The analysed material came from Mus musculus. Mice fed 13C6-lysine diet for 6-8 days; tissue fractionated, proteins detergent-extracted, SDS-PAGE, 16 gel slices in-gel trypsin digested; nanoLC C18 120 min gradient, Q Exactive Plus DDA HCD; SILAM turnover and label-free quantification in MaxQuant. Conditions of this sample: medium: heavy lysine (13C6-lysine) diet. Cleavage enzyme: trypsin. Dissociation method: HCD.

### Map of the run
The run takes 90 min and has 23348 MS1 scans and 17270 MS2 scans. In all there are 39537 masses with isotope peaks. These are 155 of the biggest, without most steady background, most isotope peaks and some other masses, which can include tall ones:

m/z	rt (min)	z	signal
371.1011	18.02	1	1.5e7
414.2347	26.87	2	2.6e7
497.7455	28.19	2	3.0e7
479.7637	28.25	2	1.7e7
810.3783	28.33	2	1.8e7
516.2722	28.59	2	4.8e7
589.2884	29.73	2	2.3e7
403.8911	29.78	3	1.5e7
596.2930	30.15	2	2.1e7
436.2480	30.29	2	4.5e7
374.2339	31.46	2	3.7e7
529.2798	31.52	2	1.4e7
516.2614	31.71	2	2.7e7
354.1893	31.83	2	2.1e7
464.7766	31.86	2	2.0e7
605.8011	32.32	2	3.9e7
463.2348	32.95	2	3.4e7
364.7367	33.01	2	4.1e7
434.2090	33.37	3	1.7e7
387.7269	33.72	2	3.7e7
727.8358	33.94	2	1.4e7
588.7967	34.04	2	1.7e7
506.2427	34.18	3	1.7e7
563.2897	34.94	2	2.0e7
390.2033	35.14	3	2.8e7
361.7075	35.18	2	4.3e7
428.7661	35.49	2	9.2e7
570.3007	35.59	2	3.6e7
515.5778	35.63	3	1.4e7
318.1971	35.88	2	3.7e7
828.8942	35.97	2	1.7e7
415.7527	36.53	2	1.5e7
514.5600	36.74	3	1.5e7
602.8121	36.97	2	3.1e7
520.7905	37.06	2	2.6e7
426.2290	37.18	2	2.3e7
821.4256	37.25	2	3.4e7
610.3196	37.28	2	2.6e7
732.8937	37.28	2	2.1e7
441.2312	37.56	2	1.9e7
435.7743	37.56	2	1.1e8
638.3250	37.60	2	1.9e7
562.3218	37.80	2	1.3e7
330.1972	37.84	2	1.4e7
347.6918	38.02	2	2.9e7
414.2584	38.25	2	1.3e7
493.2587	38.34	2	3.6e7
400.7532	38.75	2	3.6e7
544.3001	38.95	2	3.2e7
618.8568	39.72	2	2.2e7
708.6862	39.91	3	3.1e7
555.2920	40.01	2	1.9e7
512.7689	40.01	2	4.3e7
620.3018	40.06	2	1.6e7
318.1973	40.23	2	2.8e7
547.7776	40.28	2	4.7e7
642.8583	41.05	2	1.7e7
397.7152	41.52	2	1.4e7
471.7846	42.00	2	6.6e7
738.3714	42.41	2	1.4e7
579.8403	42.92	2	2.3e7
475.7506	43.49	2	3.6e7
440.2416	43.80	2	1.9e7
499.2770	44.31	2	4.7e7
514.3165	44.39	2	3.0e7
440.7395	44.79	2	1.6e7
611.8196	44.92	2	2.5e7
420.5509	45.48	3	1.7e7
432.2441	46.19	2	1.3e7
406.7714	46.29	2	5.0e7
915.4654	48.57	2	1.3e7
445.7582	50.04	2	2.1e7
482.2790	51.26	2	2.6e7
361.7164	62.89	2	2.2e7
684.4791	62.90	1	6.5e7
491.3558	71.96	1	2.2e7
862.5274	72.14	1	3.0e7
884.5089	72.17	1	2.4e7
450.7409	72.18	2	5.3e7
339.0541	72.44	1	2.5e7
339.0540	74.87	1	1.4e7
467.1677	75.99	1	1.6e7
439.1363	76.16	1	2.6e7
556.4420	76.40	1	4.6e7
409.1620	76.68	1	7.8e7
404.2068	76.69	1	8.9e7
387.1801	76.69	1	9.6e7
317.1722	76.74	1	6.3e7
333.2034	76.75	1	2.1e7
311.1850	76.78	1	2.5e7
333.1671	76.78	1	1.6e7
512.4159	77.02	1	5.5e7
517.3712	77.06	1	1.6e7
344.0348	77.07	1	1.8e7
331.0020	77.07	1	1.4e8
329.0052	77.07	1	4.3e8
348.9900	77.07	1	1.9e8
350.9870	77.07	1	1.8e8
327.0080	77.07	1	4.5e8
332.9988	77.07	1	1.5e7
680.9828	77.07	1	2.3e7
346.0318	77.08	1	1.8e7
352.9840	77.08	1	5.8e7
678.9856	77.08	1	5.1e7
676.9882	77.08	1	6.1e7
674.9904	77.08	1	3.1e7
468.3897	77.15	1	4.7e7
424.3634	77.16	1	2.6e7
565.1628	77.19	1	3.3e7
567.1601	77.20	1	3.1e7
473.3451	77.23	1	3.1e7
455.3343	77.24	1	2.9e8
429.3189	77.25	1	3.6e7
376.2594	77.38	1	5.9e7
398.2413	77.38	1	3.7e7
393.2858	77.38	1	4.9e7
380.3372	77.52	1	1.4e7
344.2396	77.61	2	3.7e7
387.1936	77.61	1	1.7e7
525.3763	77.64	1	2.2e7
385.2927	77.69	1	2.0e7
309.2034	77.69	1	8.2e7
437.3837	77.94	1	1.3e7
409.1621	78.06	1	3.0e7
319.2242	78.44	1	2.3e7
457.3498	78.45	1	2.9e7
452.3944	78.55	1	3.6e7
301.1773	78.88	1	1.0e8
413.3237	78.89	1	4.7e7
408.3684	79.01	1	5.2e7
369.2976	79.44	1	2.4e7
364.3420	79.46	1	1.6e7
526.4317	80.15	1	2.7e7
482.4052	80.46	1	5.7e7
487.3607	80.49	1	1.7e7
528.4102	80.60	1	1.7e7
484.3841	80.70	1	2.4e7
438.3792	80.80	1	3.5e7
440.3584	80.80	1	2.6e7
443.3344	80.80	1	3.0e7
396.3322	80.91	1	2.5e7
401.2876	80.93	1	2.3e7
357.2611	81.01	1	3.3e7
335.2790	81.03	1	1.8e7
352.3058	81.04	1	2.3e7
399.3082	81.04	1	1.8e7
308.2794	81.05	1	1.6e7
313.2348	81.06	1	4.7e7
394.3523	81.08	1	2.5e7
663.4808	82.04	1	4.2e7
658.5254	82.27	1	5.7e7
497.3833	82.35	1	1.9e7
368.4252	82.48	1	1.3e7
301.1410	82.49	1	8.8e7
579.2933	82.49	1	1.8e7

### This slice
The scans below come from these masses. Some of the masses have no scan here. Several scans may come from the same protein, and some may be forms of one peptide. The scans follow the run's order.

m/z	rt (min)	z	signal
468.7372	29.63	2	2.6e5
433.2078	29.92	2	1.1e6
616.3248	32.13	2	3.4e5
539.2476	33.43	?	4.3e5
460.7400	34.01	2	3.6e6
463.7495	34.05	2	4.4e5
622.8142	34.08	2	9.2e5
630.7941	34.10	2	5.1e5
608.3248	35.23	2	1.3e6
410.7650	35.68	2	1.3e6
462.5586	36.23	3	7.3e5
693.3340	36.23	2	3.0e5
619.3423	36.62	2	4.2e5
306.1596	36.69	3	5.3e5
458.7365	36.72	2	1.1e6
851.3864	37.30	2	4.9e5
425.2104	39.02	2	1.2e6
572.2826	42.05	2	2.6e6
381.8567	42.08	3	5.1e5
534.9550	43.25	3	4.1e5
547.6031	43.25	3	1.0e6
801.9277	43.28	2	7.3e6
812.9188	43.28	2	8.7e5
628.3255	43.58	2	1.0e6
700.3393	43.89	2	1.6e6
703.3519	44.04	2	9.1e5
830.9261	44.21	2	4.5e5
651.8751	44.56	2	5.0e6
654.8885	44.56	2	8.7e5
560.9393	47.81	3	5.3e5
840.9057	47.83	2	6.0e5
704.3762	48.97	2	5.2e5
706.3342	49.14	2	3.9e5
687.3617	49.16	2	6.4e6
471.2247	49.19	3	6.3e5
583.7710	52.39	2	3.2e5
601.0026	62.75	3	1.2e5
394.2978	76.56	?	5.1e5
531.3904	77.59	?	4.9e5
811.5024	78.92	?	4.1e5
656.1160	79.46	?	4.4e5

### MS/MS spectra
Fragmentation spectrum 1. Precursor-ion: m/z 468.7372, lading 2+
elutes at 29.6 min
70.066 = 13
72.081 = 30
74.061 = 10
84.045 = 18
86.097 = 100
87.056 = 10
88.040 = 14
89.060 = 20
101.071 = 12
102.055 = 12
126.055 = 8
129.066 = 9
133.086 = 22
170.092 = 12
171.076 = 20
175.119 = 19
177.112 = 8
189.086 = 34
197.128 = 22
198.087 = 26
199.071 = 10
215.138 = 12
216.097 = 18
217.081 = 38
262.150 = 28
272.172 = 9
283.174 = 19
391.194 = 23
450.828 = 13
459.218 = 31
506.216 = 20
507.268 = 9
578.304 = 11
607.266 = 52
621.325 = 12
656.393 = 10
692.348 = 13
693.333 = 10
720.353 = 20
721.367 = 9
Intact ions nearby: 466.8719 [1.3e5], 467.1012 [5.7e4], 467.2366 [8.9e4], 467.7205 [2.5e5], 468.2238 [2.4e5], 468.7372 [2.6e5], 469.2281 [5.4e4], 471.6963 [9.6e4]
Rank 1: SEVVEM(+15.99)VK - 0.90
Assignments: 621.325 is y5 | 217.081 is b2 | 656.393 is y6-CH4SO | 199.071 is b2-H2O | 189.086 is a2 | 72.081 is V immonium | 84.045 is E-H2O immonium | 102.055 is E immonium

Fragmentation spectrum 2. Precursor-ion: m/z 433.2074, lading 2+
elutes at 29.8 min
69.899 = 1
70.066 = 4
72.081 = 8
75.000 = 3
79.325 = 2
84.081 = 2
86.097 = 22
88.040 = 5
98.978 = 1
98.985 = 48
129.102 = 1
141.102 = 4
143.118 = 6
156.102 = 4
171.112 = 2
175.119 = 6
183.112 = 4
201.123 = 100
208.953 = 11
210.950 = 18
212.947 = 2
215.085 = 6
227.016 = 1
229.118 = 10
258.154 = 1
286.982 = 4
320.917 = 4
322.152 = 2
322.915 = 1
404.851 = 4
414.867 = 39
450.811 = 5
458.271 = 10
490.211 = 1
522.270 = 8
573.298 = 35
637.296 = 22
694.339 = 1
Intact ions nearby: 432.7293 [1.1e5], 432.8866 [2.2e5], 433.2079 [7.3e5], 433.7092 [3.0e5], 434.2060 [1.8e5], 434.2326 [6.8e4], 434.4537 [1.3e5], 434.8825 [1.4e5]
Rank 1: DIDSLM(+15.99)R - 0.95
Assignments: 175.119 is y1 | 322.152 is y2 | 522.270 is y4 | 637.296 is y5 | 229.118 is b2 | 258.154 is y2-CH4SO | 458.271 is y4-CH4SO | 573.298 is y5-CH4SO | 88.040 is a1 | 201.123 is a2 | 86.097 is L/I immonium

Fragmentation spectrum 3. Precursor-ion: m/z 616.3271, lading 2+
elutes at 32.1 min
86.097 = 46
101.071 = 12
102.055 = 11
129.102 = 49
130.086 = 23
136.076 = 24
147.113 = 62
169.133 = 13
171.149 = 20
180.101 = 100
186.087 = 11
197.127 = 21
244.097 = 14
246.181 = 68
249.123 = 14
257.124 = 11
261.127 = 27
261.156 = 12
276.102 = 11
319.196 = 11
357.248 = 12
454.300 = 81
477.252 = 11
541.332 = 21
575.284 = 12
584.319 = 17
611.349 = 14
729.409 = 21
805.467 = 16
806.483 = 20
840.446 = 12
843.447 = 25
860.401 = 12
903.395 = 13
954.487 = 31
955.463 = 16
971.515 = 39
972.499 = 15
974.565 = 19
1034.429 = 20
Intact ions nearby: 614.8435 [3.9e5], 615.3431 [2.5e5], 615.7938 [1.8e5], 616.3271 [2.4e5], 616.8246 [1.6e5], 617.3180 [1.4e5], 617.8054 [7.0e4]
Rank 1: LM(+15.99)QNSTSPPLK - 0.90
Assignments: 147.113 is y1 | 357.248 is y3 | 454.300 is y4 | 541.332 is y5 | 729.409 is y7 | 843.447 is y8 | 971.515 is y9 | 261.127 is b2 | 129.102 is y1-H2O | 130.086 is y1-NH3 | 954.487 is y9-NH3 | 477.252 is y9-H2O++ | 197.127 is b2-CH4SO | 584.319 is parent-CH4SO++ | 276.102 is internal M(+15.99)Q | 86.097 is L/I immonium | 101.071 is Q immonium

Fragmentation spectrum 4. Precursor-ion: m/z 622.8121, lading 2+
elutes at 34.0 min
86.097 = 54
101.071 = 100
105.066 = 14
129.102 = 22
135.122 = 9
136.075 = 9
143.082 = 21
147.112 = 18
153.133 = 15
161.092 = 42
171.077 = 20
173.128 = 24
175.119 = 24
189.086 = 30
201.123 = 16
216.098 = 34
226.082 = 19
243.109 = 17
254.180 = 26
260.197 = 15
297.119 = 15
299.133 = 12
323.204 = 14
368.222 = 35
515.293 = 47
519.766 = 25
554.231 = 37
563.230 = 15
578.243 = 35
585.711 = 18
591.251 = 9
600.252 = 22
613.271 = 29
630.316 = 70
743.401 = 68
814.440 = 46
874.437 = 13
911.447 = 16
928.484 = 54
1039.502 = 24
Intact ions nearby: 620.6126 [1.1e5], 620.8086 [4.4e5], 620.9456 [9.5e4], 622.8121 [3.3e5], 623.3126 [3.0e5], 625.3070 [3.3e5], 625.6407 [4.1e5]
Rank 1: TSQNALDFNTK(+6.02) - 0.99
Assignments: 153.133 is y1 | 254.180 is y2 | 368.222 is y3 | 515.293 is y4 | 630.316 is y5 | 743.401 is y6 | 814.440 is y7 | 928.484 is y8 | 189.086 is b2 | 135.122 is y1-H2O | 911.447 is y8-NH3 | 1039.502 is y9-NH3 | 519.766 is y9-H2O++ | 171.077 is b2-H2O | 299.133 is b3-H2O | 161.092 is a2 | 216.098 is internal SQ | 243.109 is internal QN | 86.097 is L/I immonium | 101.071 is Q immonium

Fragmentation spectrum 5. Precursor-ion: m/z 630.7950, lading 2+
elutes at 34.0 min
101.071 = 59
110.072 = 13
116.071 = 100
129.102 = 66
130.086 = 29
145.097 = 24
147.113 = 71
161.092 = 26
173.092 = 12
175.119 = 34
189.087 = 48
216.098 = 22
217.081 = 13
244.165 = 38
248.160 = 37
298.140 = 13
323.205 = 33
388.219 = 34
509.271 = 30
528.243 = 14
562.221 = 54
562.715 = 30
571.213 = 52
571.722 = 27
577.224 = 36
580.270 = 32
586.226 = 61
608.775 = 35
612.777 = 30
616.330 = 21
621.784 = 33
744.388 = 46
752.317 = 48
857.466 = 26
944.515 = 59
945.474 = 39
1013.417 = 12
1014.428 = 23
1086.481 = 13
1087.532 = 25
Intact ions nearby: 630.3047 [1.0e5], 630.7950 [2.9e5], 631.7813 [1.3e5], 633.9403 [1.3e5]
Rank 1: TSQNALDFNTK with a sodium ion in place of a proton (+21.982 Da); the site is not settled - 0.90
Assignments: 147.113 is y1 | 248.160 is y2 | 509.271 is y4 | 580.270 is y10++ | 189.087 is b2 | 752.317 is b7 | 129.102 is y1-H2O | 130.086 is y1-NH3 | 528.243 is y9-NH3++ | 161.092 is a2 | 621.784 is parent-H2O++ | 101.071 is Q immonium

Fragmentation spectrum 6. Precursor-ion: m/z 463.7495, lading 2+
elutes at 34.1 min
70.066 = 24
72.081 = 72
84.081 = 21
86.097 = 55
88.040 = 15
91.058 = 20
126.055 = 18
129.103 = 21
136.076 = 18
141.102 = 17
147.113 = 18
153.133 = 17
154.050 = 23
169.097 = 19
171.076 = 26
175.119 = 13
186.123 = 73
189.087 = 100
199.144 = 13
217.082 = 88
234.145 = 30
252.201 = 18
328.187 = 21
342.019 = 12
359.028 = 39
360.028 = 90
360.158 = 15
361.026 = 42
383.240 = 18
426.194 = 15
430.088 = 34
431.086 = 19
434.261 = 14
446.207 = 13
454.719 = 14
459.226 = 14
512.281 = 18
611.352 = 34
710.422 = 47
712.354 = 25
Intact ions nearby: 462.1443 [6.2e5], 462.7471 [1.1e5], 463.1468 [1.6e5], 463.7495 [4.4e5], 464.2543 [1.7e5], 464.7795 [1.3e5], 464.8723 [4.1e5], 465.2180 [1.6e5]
Rank 1: SEVVEMVK(+6.02) - 0.99
Assignments: 153.133 is y1 | 252.201 is y2 | 383.240 is y3 | 512.281 is y4 | 611.352 is y5 | 710.422 is y6 | 217.082 is b2 | 189.087 is a2 | 328.187 is internal EVV | 360.158 is internal VEM | 459.226 is internal VVEM | 72.081 is V immonium

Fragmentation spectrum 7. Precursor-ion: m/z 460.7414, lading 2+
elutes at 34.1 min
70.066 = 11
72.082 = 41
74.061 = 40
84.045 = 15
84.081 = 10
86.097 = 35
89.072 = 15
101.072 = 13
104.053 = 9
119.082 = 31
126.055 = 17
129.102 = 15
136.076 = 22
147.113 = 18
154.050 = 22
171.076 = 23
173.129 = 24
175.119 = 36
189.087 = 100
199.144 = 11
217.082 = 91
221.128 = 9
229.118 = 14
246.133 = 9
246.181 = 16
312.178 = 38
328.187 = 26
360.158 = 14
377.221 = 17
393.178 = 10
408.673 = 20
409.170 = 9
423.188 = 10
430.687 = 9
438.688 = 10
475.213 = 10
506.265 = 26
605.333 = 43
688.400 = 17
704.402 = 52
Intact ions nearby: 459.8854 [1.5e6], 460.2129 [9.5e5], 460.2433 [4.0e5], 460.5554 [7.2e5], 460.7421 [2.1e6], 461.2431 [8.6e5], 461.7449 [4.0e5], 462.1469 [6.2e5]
Relative to scan 6, this peptide measures about 6.02 Da lighter. Shared peaks include that scan's b2. Shifted by that mass: that scan's y1 to 147.113, y2 to 246.181, y3 to 377.221, y4 to 506.265, y5 to 605.333.
Rank 1: SEVVEMVK - 0.99
Assignments: 147.113 is y1 | 246.181 is y2 | 377.221 is y3 | 506.265 is y4 | 605.333 is y5 | 704.402 is y6 | 217.082 is b2 | 129.102 is y1-H2O | 189.087 is a2 | 199.144 is internal VV | 229.118 is internal EV | 328.187 is internal EVV | 360.158 is internal VEM | 72.082 is V immonium | 84.045 is E-H2O immonium | 84.081 is K-NH3 immonium | 104.053 is M immonium

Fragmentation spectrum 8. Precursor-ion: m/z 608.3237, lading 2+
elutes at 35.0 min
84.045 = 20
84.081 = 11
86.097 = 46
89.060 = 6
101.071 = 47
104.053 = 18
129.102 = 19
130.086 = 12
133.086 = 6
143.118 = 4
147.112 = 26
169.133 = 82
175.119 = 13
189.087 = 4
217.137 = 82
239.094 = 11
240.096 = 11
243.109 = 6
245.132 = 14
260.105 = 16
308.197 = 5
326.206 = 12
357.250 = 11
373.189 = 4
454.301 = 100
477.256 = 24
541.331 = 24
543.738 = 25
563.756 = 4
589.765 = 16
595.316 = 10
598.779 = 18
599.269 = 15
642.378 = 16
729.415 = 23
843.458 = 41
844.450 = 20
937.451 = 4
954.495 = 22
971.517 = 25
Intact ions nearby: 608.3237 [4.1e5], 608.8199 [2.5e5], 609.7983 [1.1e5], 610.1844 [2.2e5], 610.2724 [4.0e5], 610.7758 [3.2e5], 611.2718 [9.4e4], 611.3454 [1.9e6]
Compared with scan 3, this peptide measures about 16.01 Da lighter. Shared peaks include that scan's y1, y3, y4, y5, y7, y8 and y9.
Rank 1: LMQNSTSPPLK - 0.99
Assignments: 147.112 is y1 | 357.250 is y3 | 454.301 is y4 | 541.331 is y5 | 642.378 is y6 | 729.415 is y7 | 843.458 is y8 | 971.517 is y9 | 245.132 is b2 | 373.189 is b3 | 129.102 is y1-H2O | 130.086 is y1-NH3 | 954.495 is y9-NH3 | 477.256 is y9-H2O++ | 217.137 is a2 | 189.087 is internal ST | 243.109 is internal QN | 260.105 is internal MQ | 308.197 is internal PPL | 84.045 is Q-NH3 immonium | 84.081 is K-NH3 immonium | 86.097 is L/I immonium | 101.071 is Q immonium | 104.053 is M immonium

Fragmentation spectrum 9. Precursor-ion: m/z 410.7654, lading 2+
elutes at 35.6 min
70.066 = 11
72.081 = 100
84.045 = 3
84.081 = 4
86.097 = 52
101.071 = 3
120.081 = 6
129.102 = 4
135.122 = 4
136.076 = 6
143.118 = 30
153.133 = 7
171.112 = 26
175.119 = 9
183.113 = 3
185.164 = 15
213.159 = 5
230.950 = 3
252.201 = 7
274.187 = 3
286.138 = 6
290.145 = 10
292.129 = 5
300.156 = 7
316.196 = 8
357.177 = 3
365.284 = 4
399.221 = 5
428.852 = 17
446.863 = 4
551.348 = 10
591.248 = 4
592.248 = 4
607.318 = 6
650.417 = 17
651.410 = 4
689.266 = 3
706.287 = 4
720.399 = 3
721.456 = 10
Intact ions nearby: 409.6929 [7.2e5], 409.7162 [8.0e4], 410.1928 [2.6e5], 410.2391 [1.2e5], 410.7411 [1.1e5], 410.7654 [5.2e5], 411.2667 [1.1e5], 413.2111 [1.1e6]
Rank 1: VAVGEIVK(+6.02) - 0.99
Assignments: 153.133 is y1 | 252.201 is y2 | 365.284 is y3 | 551.348 is y5 | 650.417 is y6 | 721.456 is y7 | 171.112 is b2 | 135.122 is y1-H2O | 143.118 is a2 | 185.164 is internal IV-CO | 213.159 is internal IV | 286.138 is internal VGE | 300.156 is internal GEI | 357.177 is internal AVGE | 399.221 is internal VGEI | 72.081 is V immonium | 84.045 is E-H2O immonium | 86.097 is L/I immonium

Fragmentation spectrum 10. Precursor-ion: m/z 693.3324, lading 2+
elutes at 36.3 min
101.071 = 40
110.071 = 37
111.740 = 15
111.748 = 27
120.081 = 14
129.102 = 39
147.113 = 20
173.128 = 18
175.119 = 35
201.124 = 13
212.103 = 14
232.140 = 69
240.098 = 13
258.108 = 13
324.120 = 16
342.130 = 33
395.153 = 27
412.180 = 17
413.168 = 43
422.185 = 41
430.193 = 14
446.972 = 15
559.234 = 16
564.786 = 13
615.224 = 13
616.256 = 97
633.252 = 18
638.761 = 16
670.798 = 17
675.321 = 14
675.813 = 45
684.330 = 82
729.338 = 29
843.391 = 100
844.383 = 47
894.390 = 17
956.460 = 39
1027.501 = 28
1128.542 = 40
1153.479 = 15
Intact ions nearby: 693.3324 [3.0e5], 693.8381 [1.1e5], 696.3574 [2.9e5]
Rank 1: QETAINIGHSC(+57.02)R - 0.99
Assignments: 175.119 is y1 | 422.185 is y3 | 559.234 is y4 | 616.256 is y5 | 729.338 is y6 | 843.391 is y7 | 956.460 is y8 | 1027.501 is y9 | 1128.542 is y10 | 564.786 is y10++ | 258.108 is b2 | 430.193 is b4 | 240.098 is b2-H2O | 342.130 is b3-NH3 | 412.180 is b4-H2O | 413.168 is b4-NH3 | 101.071 is a1 | 684.330 is parent-H2O++ | 110.071 is H immonium

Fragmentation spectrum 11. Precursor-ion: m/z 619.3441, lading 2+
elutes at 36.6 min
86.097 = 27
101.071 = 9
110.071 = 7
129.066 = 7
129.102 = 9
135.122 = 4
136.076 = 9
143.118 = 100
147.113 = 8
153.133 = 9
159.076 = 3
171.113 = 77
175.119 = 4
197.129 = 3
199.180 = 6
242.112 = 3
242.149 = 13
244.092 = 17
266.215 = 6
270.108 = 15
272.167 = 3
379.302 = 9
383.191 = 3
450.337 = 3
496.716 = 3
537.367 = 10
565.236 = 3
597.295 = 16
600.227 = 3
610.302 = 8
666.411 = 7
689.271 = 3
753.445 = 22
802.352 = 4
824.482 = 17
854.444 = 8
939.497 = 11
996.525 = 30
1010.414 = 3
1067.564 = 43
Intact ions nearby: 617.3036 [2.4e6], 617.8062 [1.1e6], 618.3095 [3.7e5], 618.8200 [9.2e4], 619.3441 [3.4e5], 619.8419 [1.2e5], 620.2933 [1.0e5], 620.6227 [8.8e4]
Rank 1: AVAGDASESALLK(+6.02) - 0.99
Assignments: 153.133 is y1 | 266.215 is y2 | 379.302 is y3 | 450.337 is y4 | 537.367 is y5 | 666.411 is y6 | 753.445 is y7 | 824.482 is y8 | 939.497 is y9 | 996.525 is y10 | 1067.564 is y11 | 171.113 is b2 | 242.149 is b3 | 135.122 is y1-H2O | 143.118 is a2 | 101.071 is internal AG-CO | 129.066 is internal AG | 159.076 is internal AS | 244.092 is internal AGD | 86.097 is L/I immonium

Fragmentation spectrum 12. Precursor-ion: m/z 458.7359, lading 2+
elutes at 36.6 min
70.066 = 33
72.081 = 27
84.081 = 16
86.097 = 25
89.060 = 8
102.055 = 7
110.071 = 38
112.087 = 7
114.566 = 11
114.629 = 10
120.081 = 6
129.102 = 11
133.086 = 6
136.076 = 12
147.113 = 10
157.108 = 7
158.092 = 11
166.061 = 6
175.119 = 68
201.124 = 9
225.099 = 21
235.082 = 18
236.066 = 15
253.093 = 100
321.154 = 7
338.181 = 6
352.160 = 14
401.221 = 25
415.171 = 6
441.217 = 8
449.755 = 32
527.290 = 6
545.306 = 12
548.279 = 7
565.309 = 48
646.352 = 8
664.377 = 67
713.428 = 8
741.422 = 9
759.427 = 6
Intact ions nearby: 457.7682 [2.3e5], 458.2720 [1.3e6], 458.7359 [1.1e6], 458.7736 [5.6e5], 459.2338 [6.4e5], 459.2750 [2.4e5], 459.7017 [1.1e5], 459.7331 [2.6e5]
Rank 1: N(+0.98)HVNLYR - 0.99
Assignments: 175.119 is y1 | 338.181 is y2 | 565.309 is y4 | 664.377 is y5 | 401.221 is y6++ | 253.093 is b2 | 352.160 is b3 | 157.108 is y1-H2O | 158.092 is y1-NH3 | 321.154 is y2-NH3 | 548.279 is y4-NH3 | 235.082 is b2-H2O | 236.066 is b2-NH3 | 225.099 is a2 | 72.081 is V immonium | 86.097 is L/I immonium | 110.071 is H immonium | 112.087 is R-NH3 immonium | 136.076 is Y immonium

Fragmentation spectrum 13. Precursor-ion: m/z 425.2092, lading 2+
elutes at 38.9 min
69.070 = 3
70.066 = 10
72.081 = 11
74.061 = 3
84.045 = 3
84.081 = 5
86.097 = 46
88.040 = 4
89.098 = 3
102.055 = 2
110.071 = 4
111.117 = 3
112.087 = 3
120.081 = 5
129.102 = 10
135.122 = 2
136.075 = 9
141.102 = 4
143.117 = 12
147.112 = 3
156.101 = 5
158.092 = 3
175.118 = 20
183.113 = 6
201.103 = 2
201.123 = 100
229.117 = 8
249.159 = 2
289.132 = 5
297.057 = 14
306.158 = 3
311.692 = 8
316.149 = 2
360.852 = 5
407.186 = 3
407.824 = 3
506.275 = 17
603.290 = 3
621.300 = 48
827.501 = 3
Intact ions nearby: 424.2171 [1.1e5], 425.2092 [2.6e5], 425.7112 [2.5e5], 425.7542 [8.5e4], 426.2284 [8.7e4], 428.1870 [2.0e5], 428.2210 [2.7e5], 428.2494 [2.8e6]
Compared with scan 2, this peptide measures about 16.00 Da lighter. Shared peaks include scan 2's b2 and y1. Shifted by that mass: scan 2's y2 to 306.158, y4 to 506.275, y5 to 621.300.
Rank 1: DIDSLMR - 0.90
Assignments: 175.118 is y1 | 306.158 is y2 | 506.275 is y4 | 621.300 is y5 | 229.117 is b2 | 158.092 is y1-NH3 | 289.132 is y2-NH3 | 603.290 is y5-H2O | 88.040 is a1 | 201.123 is a2 | 316.149 is a3 | 86.097 is L/I immonium | 112.087 is R-NH3 immonium

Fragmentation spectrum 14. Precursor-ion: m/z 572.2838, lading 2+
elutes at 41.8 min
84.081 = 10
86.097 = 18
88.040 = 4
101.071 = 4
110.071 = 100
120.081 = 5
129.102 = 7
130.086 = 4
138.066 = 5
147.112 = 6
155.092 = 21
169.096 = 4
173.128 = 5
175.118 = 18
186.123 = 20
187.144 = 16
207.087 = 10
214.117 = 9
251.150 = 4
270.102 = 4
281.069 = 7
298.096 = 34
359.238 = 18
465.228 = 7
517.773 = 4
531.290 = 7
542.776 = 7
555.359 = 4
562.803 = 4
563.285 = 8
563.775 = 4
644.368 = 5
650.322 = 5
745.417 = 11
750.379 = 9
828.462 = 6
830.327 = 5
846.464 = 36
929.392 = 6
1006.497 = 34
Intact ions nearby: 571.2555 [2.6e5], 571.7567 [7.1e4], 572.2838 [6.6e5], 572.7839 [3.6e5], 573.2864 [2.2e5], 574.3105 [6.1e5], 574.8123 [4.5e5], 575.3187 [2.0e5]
Rank 1: HC(+57.02)TTLGDALR - 0.99
Assignments: 175.118 is y1 | 359.238 is y3 | 531.290 is y5 | 644.368 is y6 | 745.417 is y7 | 846.464 is y8 | 1006.497 is y9 | 298.096 is b2 | 828.462 is y8-H2O | 270.102 is a2 | 86.097 is L/I immonium | 88.040 is D immonium | 110.071 is H immonium

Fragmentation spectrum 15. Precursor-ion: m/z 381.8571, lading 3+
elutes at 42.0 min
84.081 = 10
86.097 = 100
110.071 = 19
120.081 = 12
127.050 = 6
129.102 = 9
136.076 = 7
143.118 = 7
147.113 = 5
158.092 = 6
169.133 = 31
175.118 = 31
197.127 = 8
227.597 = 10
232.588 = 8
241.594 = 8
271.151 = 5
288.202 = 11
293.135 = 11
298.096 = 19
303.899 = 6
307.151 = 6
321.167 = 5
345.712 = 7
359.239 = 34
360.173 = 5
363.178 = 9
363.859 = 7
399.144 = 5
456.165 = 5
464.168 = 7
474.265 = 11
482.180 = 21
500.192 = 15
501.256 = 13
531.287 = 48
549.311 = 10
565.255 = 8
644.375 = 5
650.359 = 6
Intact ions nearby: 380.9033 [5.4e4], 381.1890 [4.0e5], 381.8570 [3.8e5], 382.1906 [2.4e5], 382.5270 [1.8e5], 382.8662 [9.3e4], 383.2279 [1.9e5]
Same neutral mass as scan 14, at another charge and at about the same time. The peaks in common include that scan's b2, y1, y3, y5 and y6.
Rank 1: HC(+57.02)TTLGDALR - 0.99
Assignments: 175.118 is y1 | 288.202 is y2 | 359.239 is y3 | 474.265 is y4 | 531.287 is y5 | 644.375 is y6 | 298.096 is b2 | 399.144 is b3 | 500.192 is b4 | 158.092 is y1-NH3 | 482.180 is b4-H2O | 241.594 is b4-H2O++ | 86.097 is L/I immonium | 110.071 is H immonium

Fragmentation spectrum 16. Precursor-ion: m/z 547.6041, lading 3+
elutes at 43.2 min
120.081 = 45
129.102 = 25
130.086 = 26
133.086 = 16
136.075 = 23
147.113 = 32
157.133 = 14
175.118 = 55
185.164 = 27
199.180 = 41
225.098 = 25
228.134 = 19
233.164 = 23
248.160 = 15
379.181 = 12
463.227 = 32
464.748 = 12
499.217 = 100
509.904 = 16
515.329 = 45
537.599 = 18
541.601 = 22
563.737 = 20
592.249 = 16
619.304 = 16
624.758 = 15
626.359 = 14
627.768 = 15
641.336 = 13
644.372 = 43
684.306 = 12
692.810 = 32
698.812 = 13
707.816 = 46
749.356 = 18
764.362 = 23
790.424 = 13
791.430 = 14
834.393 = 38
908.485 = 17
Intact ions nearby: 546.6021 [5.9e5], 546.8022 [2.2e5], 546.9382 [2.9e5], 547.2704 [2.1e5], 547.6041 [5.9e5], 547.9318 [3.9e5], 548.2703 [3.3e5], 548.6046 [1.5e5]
Rank 1: IIYQAASPDEGALVR + a calcium ion in place of two protons (+37.947 Da) (site open) - 0.40
Assignments: 175.118 is y1 | 515.329 is y5 | 644.372 is y6 | 707.816 is y13++ | 764.362 is y14++ | 626.359 is y6-H2O | 698.812 is y13-H2O++ | 199.180 is a2 | 541.601 is parent-H2O+++ | 136.075 is Y immonium

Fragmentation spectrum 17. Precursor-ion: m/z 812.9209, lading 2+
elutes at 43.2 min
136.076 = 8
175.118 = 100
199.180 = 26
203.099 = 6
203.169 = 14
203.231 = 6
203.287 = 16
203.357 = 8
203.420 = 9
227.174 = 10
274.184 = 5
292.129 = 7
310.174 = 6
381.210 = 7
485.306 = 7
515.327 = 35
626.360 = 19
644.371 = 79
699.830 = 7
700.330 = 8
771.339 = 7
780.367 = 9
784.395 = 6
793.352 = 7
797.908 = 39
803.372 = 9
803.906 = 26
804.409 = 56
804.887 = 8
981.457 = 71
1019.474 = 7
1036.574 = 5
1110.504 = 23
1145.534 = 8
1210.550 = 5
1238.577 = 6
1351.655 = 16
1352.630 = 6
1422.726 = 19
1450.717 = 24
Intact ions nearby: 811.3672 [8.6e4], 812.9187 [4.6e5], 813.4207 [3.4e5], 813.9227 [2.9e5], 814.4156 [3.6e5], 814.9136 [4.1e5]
Rank 1: none found

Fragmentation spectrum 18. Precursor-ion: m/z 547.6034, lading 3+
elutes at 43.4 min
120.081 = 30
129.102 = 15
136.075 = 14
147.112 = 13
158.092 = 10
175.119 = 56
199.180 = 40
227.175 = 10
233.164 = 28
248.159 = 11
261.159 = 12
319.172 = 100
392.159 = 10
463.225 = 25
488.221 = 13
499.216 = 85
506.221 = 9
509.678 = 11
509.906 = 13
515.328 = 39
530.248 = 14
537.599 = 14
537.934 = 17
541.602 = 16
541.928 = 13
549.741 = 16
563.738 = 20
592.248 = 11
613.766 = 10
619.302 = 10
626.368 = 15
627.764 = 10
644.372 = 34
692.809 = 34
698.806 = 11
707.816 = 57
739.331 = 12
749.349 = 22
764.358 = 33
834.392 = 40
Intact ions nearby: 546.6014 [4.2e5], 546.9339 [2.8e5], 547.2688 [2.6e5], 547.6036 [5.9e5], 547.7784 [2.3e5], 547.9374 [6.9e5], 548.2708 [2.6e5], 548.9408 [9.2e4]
Rank 1: IIYQAASPDEGALVR plus a calcium ion in place of two protons (+37.947 Da), site not determined - 0.40
Assignments: 175.119 is y1 | 515.328 is y5 | 644.372 is y6 | 707.816 is y13++ | 764.358 is y14++ | 509.906 is y14+++ | 227.175 is b2 | 158.092 is y1-NH3 | 698.806 is y13-H2O++ | 199.180 is a2 | 541.602 is parent-H2O+++ | 541.928 is parent-NH3+++ | 136.075 is Y immonium

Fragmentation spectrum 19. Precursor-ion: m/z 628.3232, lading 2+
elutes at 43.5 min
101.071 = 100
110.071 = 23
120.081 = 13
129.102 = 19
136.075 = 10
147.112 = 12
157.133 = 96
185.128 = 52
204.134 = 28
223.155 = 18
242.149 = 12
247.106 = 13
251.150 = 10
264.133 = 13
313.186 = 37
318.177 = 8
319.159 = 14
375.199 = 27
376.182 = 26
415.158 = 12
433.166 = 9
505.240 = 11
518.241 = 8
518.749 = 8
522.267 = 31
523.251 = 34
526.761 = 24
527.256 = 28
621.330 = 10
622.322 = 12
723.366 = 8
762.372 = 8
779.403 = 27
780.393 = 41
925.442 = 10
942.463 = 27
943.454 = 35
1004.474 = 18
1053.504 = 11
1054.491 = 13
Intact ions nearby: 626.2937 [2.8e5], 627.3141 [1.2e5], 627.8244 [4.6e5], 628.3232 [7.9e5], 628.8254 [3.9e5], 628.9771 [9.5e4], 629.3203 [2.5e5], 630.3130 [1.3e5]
Rank 1: ALQYGTVFGN(+0.98)GK - 0.85
Assignments: 147.112 is y1 | 204.134 is y2 | 319.159 is y3 | 376.182 is y4 | 523.251 is y5 | 622.322 is y6 | 723.366 is y7 | 780.393 is y8 | 943.454 is y9 | 185.128 is b2 | 313.186 is b3 | 129.102 is y1-H2O | 762.372 is y8-H2O | 925.442 is y9-H2O | 1053.504 is y10-H2O | 1054.491 is y10-NH3 | 527.256 is y10-H2O++ | 157.133 is a2 | 242.149 is internal LQ | 101.071 is Q immonium | 120.081 is F immonium | 136.075 is Y immonium

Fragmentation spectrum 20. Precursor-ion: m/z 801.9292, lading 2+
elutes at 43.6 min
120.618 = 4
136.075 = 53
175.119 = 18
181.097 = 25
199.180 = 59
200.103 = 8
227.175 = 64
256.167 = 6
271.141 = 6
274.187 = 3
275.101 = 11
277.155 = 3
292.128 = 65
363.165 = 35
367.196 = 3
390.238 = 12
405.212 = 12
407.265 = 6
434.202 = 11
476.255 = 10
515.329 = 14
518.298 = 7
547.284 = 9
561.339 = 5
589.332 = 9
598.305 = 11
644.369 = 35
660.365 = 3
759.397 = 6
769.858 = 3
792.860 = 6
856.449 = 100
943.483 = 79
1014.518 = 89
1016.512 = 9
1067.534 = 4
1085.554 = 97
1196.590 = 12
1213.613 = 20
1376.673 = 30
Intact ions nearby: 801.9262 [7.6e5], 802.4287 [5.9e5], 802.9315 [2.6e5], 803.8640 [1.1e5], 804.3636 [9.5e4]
Rank 1: IIYQAASPDEGALVR - 0.99
Assignments: 175.119 is y1 | 274.187 is y2 | 515.329 is y5 | 644.369 is y6 | 759.397 is y7 | 856.449 is y8 | 943.483 is y9 | 1014.518 is y10 | 1085.554 is y11 | 1213.613 is y12 | 1376.673 is y13 | 227.175 is b2 | 390.238 is b3 | 518.298 is b4 | 589.332 is b5 | 660.365 is b6 | 1196.590 is y12-NH3 | 598.305 is y12-H2O++ | 199.180 is a2 | 561.339 is a5 | 200.103 is internal QA | 271.141 is internal QAA | 277.155 is internal IY | 292.128 is internal YQ | 363.165 is internal YQA | 405.212 is internal IYQ | 434.202 is internal YQAA | 136.075 is Y immonium

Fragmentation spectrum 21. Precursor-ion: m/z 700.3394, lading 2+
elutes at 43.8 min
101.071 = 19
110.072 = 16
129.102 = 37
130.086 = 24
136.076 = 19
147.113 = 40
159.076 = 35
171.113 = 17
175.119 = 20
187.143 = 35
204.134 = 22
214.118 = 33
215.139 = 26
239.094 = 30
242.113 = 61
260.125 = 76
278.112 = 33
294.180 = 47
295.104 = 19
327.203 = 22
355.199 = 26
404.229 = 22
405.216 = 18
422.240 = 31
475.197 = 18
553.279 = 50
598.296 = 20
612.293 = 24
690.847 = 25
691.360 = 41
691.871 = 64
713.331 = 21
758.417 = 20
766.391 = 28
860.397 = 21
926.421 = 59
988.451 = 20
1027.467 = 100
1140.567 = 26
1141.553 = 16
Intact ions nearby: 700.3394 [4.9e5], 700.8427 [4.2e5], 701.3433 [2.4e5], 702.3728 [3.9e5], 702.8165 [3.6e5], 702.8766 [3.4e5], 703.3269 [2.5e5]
Rank 1: TGTLTC(+57.02)NVMQFK - 0.99
Assignments: 147.113 is y1 | 294.180 is y2 | 422.240 is y3 | 553.279 is y4 | 766.391 is y6 | 926.421 is y7 | 1027.467 is y8 | 159.076 is b2 | 260.125 is b3 | 129.102 is y1-H2O | 130.086 is y1-NH3 | 404.229 is y3-H2O | 405.216 is y3-NH3 | 612.293 is y10-H2O++ | 242.113 is b3-H2O | 355.199 is b4-H2O | 187.143 is internal TL-CO | 214.118 is internal NV | 215.139 is internal TL | 475.197 is internal TC(+57.02)NV | 101.071 is Q immonium

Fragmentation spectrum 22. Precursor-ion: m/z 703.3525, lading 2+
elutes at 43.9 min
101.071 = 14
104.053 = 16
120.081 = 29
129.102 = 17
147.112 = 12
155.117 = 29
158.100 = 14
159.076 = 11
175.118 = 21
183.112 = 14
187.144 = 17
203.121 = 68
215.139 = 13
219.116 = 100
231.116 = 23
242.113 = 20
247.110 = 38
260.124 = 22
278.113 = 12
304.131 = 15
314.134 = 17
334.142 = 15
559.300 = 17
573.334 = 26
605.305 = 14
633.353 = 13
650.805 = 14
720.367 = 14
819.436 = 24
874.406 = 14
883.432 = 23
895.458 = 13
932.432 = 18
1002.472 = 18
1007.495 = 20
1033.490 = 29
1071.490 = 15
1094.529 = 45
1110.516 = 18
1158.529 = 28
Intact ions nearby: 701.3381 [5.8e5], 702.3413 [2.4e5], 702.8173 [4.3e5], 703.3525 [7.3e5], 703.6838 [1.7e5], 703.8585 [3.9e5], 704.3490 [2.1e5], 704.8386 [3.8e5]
Compared with scan 21, this peptide measures about 6.03 Da heavier. Recurring here: scan 21's b2 and b3. Moved by the same mass: scan 21's y4 to 559.300, y8 to 1033.490.
Rank 1: TGTLTC(+57.02)NVMQFK(+6.02) - 0.85
Assignments: 559.300 is y4 | 1033.490 is y8 | 159.076 is b2 | 260.124 is b3 | 242.113 is b3-H2O | 101.071 is Q immonium | 104.053 is M immonium | 120.081 is F immonium

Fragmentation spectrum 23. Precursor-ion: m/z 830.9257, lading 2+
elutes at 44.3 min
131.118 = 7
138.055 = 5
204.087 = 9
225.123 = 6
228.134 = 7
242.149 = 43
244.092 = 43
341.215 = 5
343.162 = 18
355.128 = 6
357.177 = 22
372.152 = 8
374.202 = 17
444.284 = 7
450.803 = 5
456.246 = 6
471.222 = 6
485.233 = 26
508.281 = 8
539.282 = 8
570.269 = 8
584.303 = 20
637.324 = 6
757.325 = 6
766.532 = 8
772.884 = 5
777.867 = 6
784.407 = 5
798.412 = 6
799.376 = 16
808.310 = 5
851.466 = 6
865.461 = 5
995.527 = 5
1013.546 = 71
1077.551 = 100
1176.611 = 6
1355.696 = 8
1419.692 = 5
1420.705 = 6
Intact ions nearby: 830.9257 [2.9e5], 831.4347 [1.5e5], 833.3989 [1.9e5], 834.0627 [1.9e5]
Rank 1: LQDQVPETIETLM(+15.99)K - 0.99
Assignments: 508.281 is y4 | 637.324 is y5 | 851.466 is y7 | 1077.551 is y9 | 539.282 is y9++ | 1176.611 is y10 | 1419.692 is y12 | 242.149 is b2 | 357.177 is b3 | 485.233 is b4 | 584.303 is b5 | 444.284 is y4-CH4SO | 1013.546 is y9-CH4SO | 225.123 is b2-NH3 | 228.134 is internal QV | 244.092 is internal QD | 343.162 is internal DQV | 372.152 is internal QDQ | 471.222 is internal QDQV | 1420.705 is y12 isotope

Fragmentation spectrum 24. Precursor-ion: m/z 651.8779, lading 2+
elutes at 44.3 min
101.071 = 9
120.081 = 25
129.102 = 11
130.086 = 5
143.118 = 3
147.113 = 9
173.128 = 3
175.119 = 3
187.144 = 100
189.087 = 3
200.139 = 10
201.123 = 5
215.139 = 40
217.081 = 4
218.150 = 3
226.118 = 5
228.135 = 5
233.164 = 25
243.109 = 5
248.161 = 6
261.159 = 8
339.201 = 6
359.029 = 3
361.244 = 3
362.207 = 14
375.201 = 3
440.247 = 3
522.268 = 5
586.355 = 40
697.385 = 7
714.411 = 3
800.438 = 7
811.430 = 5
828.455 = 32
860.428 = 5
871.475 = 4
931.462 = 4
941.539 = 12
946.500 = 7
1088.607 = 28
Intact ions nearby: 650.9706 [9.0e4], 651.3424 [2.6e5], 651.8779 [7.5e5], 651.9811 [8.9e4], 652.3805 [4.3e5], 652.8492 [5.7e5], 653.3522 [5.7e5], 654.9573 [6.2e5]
Rank 1: TIFINQPQLTK - 0.99
Assignments: 147.113 is y1 | 248.161 is y2 | 361.244 is y3 | 586.355 is y5 | 714.411 is y6 | 828.455 is y7 | 941.539 is y8 | 1088.607 is y9 | 215.139 is b2 | 362.207 is b3 | 129.102 is y1-H2O | 130.086 is y1-NH3 | 697.385 is y6-NH3 | 811.430 is y7-NH3 | 187.144 is a2 | 200.139 is internal IN-CO | 226.118 is internal QP | 228.135 is internal IN | 233.164 is internal IF-CO | 243.109 is internal NQ | 261.159 is internal IF | 339.201 is internal PQL | 375.201 is internal FIN | 440.247 is internal PQLT | 101.071 is Q immonium | 120.081 is F immonium

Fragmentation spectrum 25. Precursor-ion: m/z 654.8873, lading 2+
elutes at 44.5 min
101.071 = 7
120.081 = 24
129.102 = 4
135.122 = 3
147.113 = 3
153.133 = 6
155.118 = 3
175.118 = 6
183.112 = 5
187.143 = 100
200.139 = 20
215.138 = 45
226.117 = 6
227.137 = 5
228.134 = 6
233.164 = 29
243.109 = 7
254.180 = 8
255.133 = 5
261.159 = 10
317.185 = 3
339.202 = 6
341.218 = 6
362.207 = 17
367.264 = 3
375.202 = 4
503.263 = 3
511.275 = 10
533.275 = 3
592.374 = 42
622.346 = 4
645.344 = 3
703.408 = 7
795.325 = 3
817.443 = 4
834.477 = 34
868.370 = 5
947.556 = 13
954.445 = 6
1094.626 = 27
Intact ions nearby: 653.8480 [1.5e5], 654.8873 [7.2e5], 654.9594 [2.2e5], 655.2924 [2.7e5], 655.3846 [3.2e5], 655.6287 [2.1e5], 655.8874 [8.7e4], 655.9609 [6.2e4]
Against scan 24, the neutral mass is about 6.02 Da heavier. Recurring here: scan 24's b2 and b3. Shifted by that mass: that scan's y1 to 153.133, y2 to 254.180, y3 to 367.264, y5 to 592.374, y7 to 834.477.
Rank 1: TIFINQPQLTK(+6.02) - 0.99
Assignments: 153.133 is y1 | 254.180 is y2 | 367.264 is y3 | 592.374 is y5 | 834.477 is y7 | 947.556 is y8 | 1094.626 is y9 | 215.138 is b2 | 362.207 is b3 | 135.122 is y1-H2O | 703.408 is y6-NH3 | 817.443 is y7-NH3 | 187.143 is a2 | 200.139 is internal IN-CO | 226.117 is internal QP | 228.134 is internal IN | 233.164 is internal IF-CO | 243.109 is internal NQ | 261.159 is internal IF | 339.202 is internal PQL | 375.202 is internal FIN | 503.263 is internal FINQ | 101.071 is Q immonium | 120.081 is F immonium

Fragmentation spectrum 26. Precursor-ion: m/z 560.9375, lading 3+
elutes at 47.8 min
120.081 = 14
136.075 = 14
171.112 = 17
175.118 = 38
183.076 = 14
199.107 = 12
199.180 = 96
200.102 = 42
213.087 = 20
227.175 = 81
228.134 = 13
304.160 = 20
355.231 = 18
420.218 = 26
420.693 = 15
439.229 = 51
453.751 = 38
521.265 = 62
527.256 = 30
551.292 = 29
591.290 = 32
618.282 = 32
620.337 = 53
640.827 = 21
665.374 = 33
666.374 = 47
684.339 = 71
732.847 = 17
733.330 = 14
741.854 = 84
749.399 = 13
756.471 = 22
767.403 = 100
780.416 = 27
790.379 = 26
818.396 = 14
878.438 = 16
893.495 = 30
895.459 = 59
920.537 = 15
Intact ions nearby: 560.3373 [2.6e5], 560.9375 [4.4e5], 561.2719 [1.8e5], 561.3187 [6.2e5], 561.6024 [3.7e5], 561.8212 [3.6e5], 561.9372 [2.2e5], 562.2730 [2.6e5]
Rank 1: TPDSVIIDSLGQEER plus a sodium ion in place of a proton (+21.982 Da), site not determined - 0.90
Assignments: 175.118 is y1 | 304.160 is y2 | 618.282 is y5 | 818.396 is y7 | 591.290 is y10++ | 640.827 is y11++ | 684.339 is y12++ | 741.854 is y13++ | 790.379 is y14++ | 527.256 is y14+++ | 199.107 is b2 | 732.847 is y13-H2O++ | 171.112 is a2

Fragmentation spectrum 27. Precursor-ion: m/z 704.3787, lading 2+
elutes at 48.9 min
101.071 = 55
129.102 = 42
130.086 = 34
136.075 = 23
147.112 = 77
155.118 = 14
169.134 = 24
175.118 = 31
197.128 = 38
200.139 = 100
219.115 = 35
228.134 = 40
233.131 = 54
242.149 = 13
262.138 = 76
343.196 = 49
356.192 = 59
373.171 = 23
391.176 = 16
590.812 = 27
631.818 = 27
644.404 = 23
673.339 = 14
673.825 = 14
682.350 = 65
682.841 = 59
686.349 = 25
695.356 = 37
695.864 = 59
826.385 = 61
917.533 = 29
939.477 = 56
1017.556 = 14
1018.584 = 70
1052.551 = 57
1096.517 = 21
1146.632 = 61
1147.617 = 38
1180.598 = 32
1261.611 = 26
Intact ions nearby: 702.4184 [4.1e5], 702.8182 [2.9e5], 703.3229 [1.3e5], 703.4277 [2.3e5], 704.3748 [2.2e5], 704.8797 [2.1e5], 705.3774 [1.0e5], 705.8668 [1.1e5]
Rank 1: no reliable match

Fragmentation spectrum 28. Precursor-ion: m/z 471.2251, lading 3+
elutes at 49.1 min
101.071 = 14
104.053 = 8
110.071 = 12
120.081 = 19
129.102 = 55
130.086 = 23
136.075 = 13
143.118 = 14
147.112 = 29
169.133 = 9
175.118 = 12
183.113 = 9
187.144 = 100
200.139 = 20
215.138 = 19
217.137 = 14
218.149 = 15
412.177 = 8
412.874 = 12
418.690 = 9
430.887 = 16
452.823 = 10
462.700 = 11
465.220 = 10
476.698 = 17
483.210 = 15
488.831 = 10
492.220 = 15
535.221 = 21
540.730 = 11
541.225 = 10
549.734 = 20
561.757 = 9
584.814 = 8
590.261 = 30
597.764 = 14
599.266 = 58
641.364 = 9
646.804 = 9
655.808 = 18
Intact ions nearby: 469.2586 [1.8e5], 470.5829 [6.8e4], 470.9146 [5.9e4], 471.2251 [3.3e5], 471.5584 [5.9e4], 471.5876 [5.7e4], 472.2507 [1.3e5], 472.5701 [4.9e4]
Rank 1: TLVDEVQELEAK plus a calcium ion in place of two protons (+37.947 Da), site not determined - 0.90
Assignments: 147.112 is y1 | 218.149 is y2 | 492.220 is y8++ | 549.734 is y9++ | 599.266 is y10++ | 655.808 is y11++ | 215.138 is b2 | 129.102 is y1-H2O | 130.086 is y1-NH3 | 200.139 is y2-H2O | 418.690 is y7-H2O++ | 483.210 is y8-H2O++ | 540.730 is y9-H2O++ | 541.225 is y9-NH3++ | 590.261 is y10-H2O++ | 646.804 is y11-H2O++ | 187.144 is a2 | 465.220 is parent-H2O+++ | 101.071 is Q immonium

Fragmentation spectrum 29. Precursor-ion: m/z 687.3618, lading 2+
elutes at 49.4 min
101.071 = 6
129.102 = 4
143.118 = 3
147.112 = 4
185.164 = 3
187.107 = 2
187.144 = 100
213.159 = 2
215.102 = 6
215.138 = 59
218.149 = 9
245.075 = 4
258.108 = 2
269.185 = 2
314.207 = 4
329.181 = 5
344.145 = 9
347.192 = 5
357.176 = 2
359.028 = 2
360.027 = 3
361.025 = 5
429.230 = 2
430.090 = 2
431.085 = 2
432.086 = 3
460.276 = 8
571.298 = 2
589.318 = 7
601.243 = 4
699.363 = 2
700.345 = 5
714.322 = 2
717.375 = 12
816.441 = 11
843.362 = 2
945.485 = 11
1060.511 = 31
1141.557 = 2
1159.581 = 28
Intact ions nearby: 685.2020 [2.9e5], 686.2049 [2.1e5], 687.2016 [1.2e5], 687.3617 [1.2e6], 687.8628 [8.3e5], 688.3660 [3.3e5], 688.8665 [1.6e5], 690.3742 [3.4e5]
Compared with scan 28, this peptide measures about 37.94 Da lighter. Shared peaks include that scan's b2, y1 and y2.
Rank 1: TLVDEVQELEAK - 0.99
Assignments: 147.112 is y1 | 218.149 is y2 | 347.192 is y3 | 460.276 is y4 | 589.318 is y5 | 717.375 is y6 | 816.441 is y7 | 945.485 is y8 | 1060.511 is y9 | 1159.581 is y10 | 215.138 is b2 | 314.207 is b3 | 429.230 is b4 | 129.102 is y1-H2O | 329.181 is y3-H2O | 699.363 is y6-H2O | 700.345 is y6-NH3 | 187.144 is a2 | 185.164 is internal LV-CO | 187.107 is internal VD-CO | 213.159 is internal LV | 215.102 is internal VD | 245.075 is internal DE | 258.108 is internal QE | 344.145 is internal VDE | 357.176 is internal EVQ | 101.071 is Q immonium

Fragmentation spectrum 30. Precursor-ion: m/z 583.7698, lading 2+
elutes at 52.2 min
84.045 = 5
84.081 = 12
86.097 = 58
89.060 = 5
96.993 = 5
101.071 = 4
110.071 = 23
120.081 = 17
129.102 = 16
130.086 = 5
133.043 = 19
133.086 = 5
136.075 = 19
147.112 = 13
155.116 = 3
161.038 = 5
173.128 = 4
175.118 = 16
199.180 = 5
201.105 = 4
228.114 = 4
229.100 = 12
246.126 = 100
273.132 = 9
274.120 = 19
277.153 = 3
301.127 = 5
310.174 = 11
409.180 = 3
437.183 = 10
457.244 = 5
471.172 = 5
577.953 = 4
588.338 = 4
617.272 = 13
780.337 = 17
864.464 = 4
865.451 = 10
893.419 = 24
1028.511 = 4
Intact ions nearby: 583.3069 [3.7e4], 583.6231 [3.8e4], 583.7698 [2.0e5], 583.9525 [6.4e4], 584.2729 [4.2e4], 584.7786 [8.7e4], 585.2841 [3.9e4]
Rank 1: C(+57.02)ILYC(+57.02)FYK - 0.99
Assignments: 147.112 is y1 | 310.174 is y2 | 457.244 is y3 | 617.272 is y4 | 780.337 is y5 | 893.419 is y6 | 274.120 is b2 | 129.102 is y1-H2O | 130.086 is y1-NH3 | 133.043 is a1 | 246.126 is a2 | 277.153 is internal LY | 437.183 is internal LYC(+57.02) | 84.081 is K-NH3 immonium | 86.097 is L/I immonium | 120.081 is F immonium | 136.075 is Y immonium

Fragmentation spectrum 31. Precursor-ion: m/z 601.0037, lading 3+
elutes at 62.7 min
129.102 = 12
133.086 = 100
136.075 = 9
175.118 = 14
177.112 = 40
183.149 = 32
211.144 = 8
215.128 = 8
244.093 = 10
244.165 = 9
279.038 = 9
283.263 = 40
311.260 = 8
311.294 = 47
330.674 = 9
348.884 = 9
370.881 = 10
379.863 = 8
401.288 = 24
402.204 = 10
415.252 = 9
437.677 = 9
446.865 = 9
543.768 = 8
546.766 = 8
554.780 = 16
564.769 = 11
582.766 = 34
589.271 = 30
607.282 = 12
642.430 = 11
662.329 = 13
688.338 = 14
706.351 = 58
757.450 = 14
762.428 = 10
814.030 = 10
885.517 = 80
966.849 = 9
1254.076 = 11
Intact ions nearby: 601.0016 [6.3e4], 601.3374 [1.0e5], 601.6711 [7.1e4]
Rank 1: (+26.02)-LDGHGTVPLGADQILLR - 0.65
Assignments: 175.118 is y1 | 401.288 is y3 | 642.430 is y5 | 757.450 is y6 | 885.517 is y8 | 607.282 is b6 | 706.351 is b7 | 402.204 is b8++ | 589.271 is b6-H2O | 688.338 is b7-H2O | 244.093 is internal GAD

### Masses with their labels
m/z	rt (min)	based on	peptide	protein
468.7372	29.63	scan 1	SEVVEM(+15.99)VK	Atp8a1
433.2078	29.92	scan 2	DIDSLM(+15.99)R	Atp8a1
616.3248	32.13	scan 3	LM(+15.99)QNSTSPPLK	Atp8a1
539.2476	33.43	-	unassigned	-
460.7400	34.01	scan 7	SEVVEMVK	Atp8a1
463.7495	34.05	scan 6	SEVVEMVK(+6.02)	Atp8a1
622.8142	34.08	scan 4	TSQNALDFNTK(+6.02)	Atp8a1
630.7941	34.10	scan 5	TSQNALDFNTK with a sodium ion in place of a proton (+21.982 Da) (unlocalised)	Atp8a1
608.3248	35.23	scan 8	LMQNSTSPPLK	Atp8a1
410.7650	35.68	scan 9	VAVGEIVK(+6.02)	Atp8a1
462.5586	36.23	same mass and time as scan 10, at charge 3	QETAINIGHSC(+57.02)R	Atp8a1
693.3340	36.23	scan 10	QETAINIGHSC(+57.02)R	Atp8a1
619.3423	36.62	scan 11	AVAGDASESALLK(+6.02)	Atp1a1
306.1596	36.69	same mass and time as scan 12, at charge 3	N(+0.98)HVNLYR	Atp8a1
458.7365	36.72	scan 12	N(+0.98)HVNLYR	Atp8a1
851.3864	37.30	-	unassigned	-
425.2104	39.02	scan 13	DIDSLMR	Atp8a1
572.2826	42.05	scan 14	HC(+57.02)TTLGDALR	Atp8a1
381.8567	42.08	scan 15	HC(+57.02)TTLGDALR	Atp8a1
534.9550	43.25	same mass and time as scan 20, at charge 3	IIYQAASPDEGALVR	Atp8a1
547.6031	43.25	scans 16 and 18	IIYQAASPDEGALVR + a calcium ion in place of two protons (+37.947 Da) (site open) (only a guess)	Atp8a1, if the peptide is right
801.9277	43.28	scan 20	IIYQAASPDEGALVR	Atp8a1
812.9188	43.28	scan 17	unassigned	-
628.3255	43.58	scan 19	ALQYGTVFGN(+0.98)GK	Atp8a1
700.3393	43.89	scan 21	TGTLTC(+57.02)NVMQFK	Atp8a1
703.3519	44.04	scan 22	TGTLTC(+57.02)NVMQFK(+6.02)	Atp8a1
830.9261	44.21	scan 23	LQDQVPETIETLM(+15.99)K	Atp8a1
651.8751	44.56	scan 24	TIFINQPQLTK	Atp8a1
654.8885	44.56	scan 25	TIFINQPQLTK(+6.02)	Atp8a1
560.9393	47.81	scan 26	TPDSVIIDSLGQEER plus a sodium ion in place of a proton (+21.982 Da), site not determined	Atp8a1
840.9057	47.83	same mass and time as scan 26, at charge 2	TPDSVIIDSLGQEER plus a sodium ion in place of a proton (+21.982 Da), site not determined	Atp8a1
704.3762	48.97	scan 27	unassigned	-
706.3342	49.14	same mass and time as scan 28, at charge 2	TLVDEVQELEAK plus a calcium ion in place of two protons (+37.947 Da), site not determined	Atp8a1
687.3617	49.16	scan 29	TLVDEVQELEAK	Atp8a1
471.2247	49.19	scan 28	TLVDEVQELEAK with a calcium ion in place of two protons (+37.947 Da); the site is not settled	Atp8a1
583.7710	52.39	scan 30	C(+57.02)ILYC(+57.02)FYK	Atp8a1 (or a close relative)
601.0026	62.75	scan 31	(+26.02)-LDGHGTVPLGADQILLR (uncertain)	Atp8a1, if the peptide is right
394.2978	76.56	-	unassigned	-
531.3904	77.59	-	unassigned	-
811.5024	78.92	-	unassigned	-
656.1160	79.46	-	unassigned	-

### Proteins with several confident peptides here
- Scans 1, 2, 3, 4, 5, 6, 7, 8, 9, 10, 12, 13, 14, 15, 19, 20, 21, 22, 23, 24, 25, 26, 28, 29 and 30: 16 peptides of Phospholipid-transporting ATPase IA (Atp8a1, P70704). These scans cover residues 38-48, 151-158, 208-214, 276-286, 411-422, 499-513, 526-540, 663-676, 689-700, 726-735, 782-789, 858-865, 929-939, 962-973, 1079-1090 and 1117-1123 of its 1164 residues. 1 of the peptides could also come from a close relative. Scans 16, 18 and 31 may belong here too.